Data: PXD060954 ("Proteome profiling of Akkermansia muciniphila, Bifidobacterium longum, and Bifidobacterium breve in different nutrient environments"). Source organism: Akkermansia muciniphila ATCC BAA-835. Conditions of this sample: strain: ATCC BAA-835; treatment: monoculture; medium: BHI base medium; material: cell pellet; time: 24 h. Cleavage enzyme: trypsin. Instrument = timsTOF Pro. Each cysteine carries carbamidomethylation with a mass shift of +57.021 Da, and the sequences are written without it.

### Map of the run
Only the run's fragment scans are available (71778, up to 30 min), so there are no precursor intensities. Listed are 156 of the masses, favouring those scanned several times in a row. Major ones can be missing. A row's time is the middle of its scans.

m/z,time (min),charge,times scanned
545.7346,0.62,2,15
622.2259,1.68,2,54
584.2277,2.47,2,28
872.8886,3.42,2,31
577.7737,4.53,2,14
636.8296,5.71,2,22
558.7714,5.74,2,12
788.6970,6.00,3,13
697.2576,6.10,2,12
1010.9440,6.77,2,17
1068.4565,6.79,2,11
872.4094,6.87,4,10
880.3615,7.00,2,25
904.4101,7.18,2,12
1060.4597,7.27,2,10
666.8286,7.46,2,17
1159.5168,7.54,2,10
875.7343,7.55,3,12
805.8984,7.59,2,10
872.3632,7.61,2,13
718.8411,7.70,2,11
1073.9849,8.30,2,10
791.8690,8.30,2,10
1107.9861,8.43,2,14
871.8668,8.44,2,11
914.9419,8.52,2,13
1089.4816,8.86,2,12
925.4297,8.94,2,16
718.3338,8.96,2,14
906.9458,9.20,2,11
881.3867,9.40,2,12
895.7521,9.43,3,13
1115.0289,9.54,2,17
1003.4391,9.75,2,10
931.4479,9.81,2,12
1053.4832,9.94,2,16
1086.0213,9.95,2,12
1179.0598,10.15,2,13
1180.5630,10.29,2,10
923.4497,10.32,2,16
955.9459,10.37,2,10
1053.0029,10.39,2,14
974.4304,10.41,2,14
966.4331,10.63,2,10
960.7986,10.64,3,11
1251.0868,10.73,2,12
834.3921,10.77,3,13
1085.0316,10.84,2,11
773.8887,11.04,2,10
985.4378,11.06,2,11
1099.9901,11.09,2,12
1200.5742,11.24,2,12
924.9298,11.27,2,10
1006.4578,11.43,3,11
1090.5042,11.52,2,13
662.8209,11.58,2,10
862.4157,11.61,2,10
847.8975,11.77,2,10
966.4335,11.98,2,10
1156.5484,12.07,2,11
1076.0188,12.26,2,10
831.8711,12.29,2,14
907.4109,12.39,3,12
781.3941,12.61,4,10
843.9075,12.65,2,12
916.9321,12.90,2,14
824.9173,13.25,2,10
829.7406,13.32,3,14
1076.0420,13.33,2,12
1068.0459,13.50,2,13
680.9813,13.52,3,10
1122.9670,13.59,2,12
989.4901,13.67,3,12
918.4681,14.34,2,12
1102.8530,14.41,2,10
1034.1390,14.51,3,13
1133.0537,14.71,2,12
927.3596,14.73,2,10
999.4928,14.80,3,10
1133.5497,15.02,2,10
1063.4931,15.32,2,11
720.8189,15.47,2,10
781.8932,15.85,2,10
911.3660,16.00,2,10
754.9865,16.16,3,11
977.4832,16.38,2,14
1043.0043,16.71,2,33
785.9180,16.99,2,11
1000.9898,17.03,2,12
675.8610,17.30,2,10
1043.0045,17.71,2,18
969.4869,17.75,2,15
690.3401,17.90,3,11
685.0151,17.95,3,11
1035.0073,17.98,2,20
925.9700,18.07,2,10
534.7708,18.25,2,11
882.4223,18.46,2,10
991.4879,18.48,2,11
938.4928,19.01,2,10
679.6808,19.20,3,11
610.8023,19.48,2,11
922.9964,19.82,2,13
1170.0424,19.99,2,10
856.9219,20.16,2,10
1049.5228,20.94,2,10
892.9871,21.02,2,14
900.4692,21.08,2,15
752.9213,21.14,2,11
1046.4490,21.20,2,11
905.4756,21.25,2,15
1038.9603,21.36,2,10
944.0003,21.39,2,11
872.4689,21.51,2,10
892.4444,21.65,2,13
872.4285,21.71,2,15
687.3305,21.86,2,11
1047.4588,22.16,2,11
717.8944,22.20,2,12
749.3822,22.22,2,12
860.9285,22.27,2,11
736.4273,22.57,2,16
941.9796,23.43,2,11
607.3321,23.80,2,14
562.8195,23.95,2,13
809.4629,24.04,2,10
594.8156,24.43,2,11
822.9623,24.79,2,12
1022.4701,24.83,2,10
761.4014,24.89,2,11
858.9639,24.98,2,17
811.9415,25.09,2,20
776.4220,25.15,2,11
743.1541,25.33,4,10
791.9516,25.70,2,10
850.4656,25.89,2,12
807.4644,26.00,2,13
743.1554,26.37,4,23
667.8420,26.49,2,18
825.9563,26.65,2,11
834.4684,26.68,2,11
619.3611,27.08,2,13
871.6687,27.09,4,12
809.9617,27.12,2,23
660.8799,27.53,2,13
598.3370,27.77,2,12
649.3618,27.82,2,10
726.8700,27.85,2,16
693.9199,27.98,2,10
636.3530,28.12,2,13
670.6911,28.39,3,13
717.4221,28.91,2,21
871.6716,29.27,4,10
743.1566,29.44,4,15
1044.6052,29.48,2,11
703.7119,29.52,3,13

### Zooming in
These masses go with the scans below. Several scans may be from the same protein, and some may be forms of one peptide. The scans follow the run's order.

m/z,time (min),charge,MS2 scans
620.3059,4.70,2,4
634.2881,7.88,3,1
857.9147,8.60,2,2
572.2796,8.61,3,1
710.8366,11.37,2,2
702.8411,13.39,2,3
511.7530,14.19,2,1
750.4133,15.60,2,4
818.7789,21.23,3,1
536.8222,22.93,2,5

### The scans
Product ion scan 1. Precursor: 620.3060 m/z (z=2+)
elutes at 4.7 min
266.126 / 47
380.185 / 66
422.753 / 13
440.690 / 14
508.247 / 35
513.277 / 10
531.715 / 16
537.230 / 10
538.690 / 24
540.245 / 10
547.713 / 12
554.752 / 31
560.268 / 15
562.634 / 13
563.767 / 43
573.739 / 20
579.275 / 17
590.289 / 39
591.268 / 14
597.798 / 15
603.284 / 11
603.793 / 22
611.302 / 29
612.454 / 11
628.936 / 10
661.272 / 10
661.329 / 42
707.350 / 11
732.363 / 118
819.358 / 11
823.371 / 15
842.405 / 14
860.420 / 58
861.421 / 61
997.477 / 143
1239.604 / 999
Sequence: LEHQAAGETQR
Reliability: 99%
Next best: nothing close
Peak labels:
mz,ion
1239.604,parent
997.477,y_9
732.363,y_7
861.421,y_8 M+1
860.420,y_8
563.767,y_10^2
661.329,y_6
590.289,y_5
508.247,b_4
554.752,y_10-H2O^2
611.302,parent-H2O^2
842.405,y_8-H2O
707.350,b_7
819.358,b_8-NH3

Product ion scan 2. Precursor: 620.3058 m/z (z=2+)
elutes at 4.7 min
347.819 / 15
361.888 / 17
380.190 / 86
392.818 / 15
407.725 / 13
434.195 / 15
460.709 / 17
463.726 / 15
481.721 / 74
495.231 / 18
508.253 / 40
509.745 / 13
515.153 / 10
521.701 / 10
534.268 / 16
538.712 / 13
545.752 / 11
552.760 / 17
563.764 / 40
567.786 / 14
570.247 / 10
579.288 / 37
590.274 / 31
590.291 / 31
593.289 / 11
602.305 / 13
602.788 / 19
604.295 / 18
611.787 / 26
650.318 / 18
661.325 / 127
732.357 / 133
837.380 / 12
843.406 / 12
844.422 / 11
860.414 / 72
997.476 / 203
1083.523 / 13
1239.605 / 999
Same precursor as scan 1 and at about the same time. Shared peaks include that scan's b_4, y_5, y_6, y_7, y_8, y_9 and y_10^2.
Sequence: LEHQAAGETQR
Reliability: 99%
Next best: nothing close
Peak labels:
mz,ion
1239.605,parent
997.476,y_9
732.357,y_7
661.325,y_6
380.190,b_3
860.414,y_8
508.253,b_4
563.764,y_10^2
579.288,b_5
590.291,y_5
611.787,parent-NH3^2
650.318,b_6
460.709,b_9-NH3^2
843.406,y_8-NH3

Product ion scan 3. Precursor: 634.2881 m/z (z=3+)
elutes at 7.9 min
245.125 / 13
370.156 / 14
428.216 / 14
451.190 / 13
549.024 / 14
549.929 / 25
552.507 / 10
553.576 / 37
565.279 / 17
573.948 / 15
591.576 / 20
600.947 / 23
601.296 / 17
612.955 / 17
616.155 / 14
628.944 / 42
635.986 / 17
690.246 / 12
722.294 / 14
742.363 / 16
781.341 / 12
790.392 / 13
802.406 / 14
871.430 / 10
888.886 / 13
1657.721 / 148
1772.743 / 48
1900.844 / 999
Sequence: KDPDGDRDMPAQDGVER
Reliability: 50%
Next best: none of these (50%)
Peak labels:
mz,ion
1900.844,parent
1657.721,y_15
1772.743,y_16
871.430,y_8

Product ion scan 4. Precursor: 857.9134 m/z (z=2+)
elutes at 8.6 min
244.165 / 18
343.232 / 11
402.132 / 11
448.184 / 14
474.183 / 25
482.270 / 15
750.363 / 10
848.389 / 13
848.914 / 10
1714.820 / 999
Sequence: TNEEQESATRPEVPK
Reliability: 90%
Next best: nothing close
Peak labels:
mz,ion
1714.820,parent
474.183,b_4
244.165,y_2
343.232,y_3
750.363,y_13^2
848.914,parent-H2O^2

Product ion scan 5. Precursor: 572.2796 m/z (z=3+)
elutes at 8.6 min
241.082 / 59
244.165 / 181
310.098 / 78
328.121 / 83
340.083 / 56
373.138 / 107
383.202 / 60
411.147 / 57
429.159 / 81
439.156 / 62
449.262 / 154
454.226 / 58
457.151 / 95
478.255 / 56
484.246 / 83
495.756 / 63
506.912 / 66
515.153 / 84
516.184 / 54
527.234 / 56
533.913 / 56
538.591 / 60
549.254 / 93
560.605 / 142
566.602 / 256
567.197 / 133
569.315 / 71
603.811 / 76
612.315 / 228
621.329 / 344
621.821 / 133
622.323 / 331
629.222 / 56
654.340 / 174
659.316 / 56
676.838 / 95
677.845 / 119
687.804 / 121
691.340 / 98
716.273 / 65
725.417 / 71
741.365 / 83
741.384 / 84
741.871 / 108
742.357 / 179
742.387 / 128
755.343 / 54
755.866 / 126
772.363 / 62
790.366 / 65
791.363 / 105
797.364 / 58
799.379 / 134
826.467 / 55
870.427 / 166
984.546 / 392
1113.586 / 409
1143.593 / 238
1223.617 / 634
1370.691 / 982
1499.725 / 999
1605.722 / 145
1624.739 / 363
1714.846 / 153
Sequence: TNEEQESATRPEVPK
Reliability: 99%
Next best: nothing close
Peak labels:
mz,ion
1499.725,y_13
1370.691,y_12
1223.617,y_11-H2O
1113.586,y_10
984.546,y_9
621.329,y_11^2
566.602,parent-NH3^3
612.315,y_11-H2O^2
244.165,y_2
449.262,y_8^2
741.871,y_13-NH3^2
457.151,b_4-NH3
676.838,y_12-H2O^2
741.365,y_13-H2O^2
725.417,y_6
538.591,y_14^3
383.202,int. RPE
826.467,y_7

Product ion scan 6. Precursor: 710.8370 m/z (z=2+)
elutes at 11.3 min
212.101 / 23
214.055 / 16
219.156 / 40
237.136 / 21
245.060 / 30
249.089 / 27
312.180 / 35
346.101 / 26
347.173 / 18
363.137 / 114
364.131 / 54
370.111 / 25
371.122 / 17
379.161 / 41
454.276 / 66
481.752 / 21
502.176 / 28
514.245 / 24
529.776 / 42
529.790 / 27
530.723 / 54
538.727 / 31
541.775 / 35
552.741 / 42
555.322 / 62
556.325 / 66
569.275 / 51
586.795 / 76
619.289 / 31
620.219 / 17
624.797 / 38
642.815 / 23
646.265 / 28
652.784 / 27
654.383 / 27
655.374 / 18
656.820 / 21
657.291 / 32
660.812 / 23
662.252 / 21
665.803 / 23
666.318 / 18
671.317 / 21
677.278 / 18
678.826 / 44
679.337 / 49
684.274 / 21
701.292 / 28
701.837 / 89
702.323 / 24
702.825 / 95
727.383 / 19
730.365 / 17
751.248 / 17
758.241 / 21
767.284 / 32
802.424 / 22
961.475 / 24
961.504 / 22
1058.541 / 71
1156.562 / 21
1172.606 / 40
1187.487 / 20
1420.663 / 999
Sequence: TM[Oxidation]NPCFVTHVAK
Reliability: 99%
Next best: nothing close
Peak labels:
mz,ion
1420.663,parent
363.137,b_3
701.837,parent-H2O^2
586.795,y_10^2
1058.541,y_9
454.276,y_4
555.322,y_5
552.741,b_9^2
529.776,y_9^2
1172.606,y_10
767.284,b_6
249.089,b_2
654.383,y_6
346.101,b_3-NH3
702.323,parent-NH3^2
961.504,y_8
620.219,b_5

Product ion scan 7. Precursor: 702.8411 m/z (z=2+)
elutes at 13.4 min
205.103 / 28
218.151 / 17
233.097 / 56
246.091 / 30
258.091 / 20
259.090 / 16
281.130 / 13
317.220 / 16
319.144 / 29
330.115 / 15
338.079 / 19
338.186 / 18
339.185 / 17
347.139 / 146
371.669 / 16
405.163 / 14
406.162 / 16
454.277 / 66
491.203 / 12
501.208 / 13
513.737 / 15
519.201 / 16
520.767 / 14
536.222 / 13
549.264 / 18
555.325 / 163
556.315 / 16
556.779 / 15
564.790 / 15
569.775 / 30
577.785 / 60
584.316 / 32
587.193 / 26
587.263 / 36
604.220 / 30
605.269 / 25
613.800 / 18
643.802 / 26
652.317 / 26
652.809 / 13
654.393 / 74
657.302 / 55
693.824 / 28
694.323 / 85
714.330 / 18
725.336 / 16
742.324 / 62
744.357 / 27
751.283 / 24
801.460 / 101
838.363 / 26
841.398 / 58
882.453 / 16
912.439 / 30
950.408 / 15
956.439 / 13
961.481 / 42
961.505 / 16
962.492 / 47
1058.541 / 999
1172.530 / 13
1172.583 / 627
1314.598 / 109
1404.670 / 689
Compared with scan 6, the neutral mass is about 15.99 Da lighter. Shared peaks include scan 6's y_4, y_5, y_6, y_9 and y_10. Moved by the same mass: that scan's b_2 to 233.097, b_3 to 347.139, b_5 to 604.220, b_6 to 751.283.
Sequence: TMNPCFVTHVAK
Reliability: 99%
Next best: nothing close
Peak labels:
mz,ion
1058.541,y_9
1404.670,parent
1172.583,y_10
555.325,y_5
347.139,b_3
801.460,y_7
694.323,parent-NH3^2
654.393,y_6
454.277,y_4
577.785,y_10-H2O^2
233.097,b_2
962.492,y_8 M+1
961.481,y_8
246.091,int. MN
604.220,b_5
319.144,a_3
693.824,parent-H2O^2
205.103,a_2
643.802,y_11-NH3^2
587.193,b_5-NH3
652.317,y_11^2
751.283,b_6
258.091,int. PC
218.151,y_2
317.220,y_3
519.201,int. NPCF
330.115,b_3-NH3
520.767,y_9-H2O^2
536.222,b_9-NH3^2

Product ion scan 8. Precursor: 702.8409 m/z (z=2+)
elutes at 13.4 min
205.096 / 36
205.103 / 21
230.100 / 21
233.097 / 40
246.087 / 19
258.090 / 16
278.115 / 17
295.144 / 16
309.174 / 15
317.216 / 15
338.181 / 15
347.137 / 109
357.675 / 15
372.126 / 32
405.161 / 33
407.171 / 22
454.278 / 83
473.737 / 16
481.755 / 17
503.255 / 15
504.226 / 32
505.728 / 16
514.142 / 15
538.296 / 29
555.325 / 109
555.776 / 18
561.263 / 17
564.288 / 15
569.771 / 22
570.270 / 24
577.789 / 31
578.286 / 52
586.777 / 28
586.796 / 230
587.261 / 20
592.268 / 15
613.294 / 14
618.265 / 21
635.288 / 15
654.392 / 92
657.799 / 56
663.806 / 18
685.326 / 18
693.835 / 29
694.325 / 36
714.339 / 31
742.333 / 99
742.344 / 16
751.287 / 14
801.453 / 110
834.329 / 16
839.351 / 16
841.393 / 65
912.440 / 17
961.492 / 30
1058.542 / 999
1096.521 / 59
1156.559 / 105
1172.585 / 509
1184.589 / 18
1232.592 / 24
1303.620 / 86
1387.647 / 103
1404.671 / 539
Same precursor as scan 7 and at about the same time. Recurring here: that scan's y_3, y_4, y_5, y_6, y_7, y_8, y_9 and y_10.
Sequence: TMNPCFVTHVAK
Reliability: 99%
Next best: nothing close
Peak labels:
mz,ion
1058.542,y_9
1404.671,parent
1172.585,y_10
586.796,y_10^2
801.453,y_7
347.137,b_3
555.325,y_5
742.333,int. PCFVTH
654.392,y_6
1303.620,y_11
454.278,y_4
578.286,y_10-NH3^2
233.097,b_2
694.325,parent-NH3^2
405.161,int. PCF
504.226,int. PCFV
577.789,y_10-H2O^2
961.492,y_8
538.296,y_5-NH3
693.835,parent-H2O^2
407.171,int. CFV
205.103,a_2
258.090,int. PC
317.216,y_3
338.181,int. VTH
751.287,b_6

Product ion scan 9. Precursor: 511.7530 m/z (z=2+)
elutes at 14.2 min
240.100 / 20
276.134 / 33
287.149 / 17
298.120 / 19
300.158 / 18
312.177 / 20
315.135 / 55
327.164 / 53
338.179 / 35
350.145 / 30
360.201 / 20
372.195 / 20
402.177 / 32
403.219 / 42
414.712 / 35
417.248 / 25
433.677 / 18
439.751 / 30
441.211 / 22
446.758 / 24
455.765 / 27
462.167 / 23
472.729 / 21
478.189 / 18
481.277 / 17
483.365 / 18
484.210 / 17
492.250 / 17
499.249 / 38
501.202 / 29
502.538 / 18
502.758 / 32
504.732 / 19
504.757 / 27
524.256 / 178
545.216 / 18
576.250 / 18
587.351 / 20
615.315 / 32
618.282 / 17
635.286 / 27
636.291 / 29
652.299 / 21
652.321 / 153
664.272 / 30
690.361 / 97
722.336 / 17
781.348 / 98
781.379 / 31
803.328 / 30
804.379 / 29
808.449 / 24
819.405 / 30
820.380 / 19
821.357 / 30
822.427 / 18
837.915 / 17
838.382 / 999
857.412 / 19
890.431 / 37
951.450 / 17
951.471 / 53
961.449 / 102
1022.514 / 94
Sequence: AIGEQWYR
Reliability: 98%
Next best: nothing close
Peak labels:
mz,ion
838.382,y_6
524.256,y_3
652.321,y_4
781.348,y_5
951.471,y_7
499.249,b_5
338.179,y_2
502.758,parent-H2O^2
821.357,y_6-NH3
635.286,y_4-NH3
820.380,y_6-H2O

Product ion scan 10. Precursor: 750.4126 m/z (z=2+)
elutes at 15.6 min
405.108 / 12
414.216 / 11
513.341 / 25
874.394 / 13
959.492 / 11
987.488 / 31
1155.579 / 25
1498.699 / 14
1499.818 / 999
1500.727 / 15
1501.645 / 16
Sequence: RQEPAEYLPAVVK
Reliability: 90%
Next best: nothing close
Peak labels:
mz,ion
1499.818,parent
987.488,b_8
513.341,y_5
1155.579,b_10
874.394,b_7
959.492,a_8
414.216,b_3

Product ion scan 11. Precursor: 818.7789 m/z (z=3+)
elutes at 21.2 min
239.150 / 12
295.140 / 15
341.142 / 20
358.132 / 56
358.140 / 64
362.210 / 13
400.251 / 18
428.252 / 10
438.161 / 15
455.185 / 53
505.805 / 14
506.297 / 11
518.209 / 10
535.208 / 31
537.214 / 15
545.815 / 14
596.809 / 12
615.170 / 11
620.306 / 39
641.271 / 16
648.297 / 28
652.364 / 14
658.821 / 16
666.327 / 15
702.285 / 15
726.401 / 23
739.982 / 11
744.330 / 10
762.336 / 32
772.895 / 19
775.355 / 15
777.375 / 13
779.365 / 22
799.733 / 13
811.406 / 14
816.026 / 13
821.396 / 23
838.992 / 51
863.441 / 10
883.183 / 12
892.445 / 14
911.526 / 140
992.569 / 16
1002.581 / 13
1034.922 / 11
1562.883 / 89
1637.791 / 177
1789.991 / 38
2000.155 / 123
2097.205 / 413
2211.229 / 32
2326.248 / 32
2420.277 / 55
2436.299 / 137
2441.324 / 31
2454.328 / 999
Sequence: GADNPPLNLPNLDLVPNTKPVQK
Reliability: 90%
Next best: nothing close
Peak labels:
mz,ion
2454.328,parent
2097.205,y_19
911.526,y_8
2000.155,y_18
1562.883,y_14
358.132,b_4
455.185,b_5
1789.991,y_16
2211.229,y_20
2326.248,y_21
762.336,b_8-NH3
535.208,b_6-NH3
648.297,b_7-NH3
779.365,b_8
992.569,y_9-H2O
438.161,b_5-NH3
505.805,y_9^2
892.445,b_9
652.364,int. PNLDLV

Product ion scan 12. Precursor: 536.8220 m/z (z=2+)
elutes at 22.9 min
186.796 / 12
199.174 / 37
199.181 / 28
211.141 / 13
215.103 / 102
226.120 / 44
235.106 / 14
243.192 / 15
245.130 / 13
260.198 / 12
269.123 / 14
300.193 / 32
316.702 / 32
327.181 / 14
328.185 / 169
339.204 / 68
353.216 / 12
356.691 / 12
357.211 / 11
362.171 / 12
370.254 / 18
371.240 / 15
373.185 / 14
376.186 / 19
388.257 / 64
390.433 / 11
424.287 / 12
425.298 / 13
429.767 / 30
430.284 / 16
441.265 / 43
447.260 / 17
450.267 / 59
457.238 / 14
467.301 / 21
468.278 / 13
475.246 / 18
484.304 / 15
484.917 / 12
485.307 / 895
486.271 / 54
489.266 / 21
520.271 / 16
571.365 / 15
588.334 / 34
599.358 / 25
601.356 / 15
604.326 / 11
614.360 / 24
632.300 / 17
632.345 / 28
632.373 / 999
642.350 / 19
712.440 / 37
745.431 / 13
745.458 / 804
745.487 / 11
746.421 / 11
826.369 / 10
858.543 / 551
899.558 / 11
Sequence: DVLLFPQLK
Reliability: 99%
Next best: nothing close
Peak labels:
mz,ion
632.373,y_5
485.307,y_4
745.458,y_6
858.543,y_7
328.185,b_3
215.103,b_2
339.204,int. PQL
388.257,y_3
486.271,int. LFPQ
441.265,b_4
588.334,b_5
300.193,a_3
373.185,int. FPQ
468.278,y_4-NH3
245.130,int. FP
260.198,y_2

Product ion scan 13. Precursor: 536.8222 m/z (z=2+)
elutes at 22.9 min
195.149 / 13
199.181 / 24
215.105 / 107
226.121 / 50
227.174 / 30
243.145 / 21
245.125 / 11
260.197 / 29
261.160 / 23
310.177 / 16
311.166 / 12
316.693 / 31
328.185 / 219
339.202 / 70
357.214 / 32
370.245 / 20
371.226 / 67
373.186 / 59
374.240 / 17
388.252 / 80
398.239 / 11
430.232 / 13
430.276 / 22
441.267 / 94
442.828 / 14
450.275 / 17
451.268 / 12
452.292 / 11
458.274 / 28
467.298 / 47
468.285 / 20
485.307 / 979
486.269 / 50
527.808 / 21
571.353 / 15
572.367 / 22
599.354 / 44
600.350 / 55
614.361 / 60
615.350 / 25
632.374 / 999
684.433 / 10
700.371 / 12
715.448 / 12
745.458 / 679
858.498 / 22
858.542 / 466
Same precursor as scan 12 and at about the same time. Shared peaks include scan 12's b_3, b_4, y_2, y_3, y_4, y_5, y_6 and y_7.
Sequence: DVLLFPQLK
Reliability: 99%
Next best: nothing close
Peak labels:
mz,ion
632.374,y_5
485.307,y_4
745.458,y_6
858.542,y_7
328.185,b_3
215.105,b_2
441.267,b_4
388.252,y_3
339.202,int. PQL
371.226,y_3-NH3
373.186,int. FPQ
486.269,int. LFPQ
467.298,y_4-H2O
316.693,y_5^2
227.174,int. LL
260.197,y_2
615.350,y_5-NH3
199.181,int. LL-CO
261.160,int. LF
527.808,parent-H2O^2
370.245,y_3-H2O
468.285,y_4-NH3
374.240,int. LLF
310.177,b_3-H2O

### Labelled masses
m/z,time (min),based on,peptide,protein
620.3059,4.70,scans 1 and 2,LEHQAAGETQR,lysS
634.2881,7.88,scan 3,KDPDGDRDMPAQDGVER (uncertain),"TonB family protein (B2UN67), if the peptide is right"
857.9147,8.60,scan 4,TNEEQESATRPEVPK,TonB family protein (B2UN67)
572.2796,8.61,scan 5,TNEEQESATRPEVPK,TonB family protein (B2UN67)
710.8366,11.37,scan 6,TM[Oxidation]NPCFVTHVAK,lysS
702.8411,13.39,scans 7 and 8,TMNPCFVTHVAK,lysS
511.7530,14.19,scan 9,AIGEQWYR,TonB family protein (B2UN67)
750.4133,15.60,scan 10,RQEPAEYLPAVVK,TonB family protein (B2UN67)
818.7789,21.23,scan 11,GADNPPLNLPNLDLVPNTKPVQK,TonB family protein (B2UN67)
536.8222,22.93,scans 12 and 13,DVLLFPQLK,lysS

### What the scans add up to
- Scans 1, 2, 6, 7, 8, 12 and 13: 3 peptides of Lysine--tRNA ligase (lysS, B2UQ97). These scans cover residues 377-388, 433-443 and 481-489 of its 493 residues.
- Scans 4, 5, 9, 10 and 11: 4 peptides of TonB family protein (Amuc_1864, B2UN67). These scans cover residues 73-100, 244-266 and 320-327 of its 405 residues. Scan 3 may belong here too.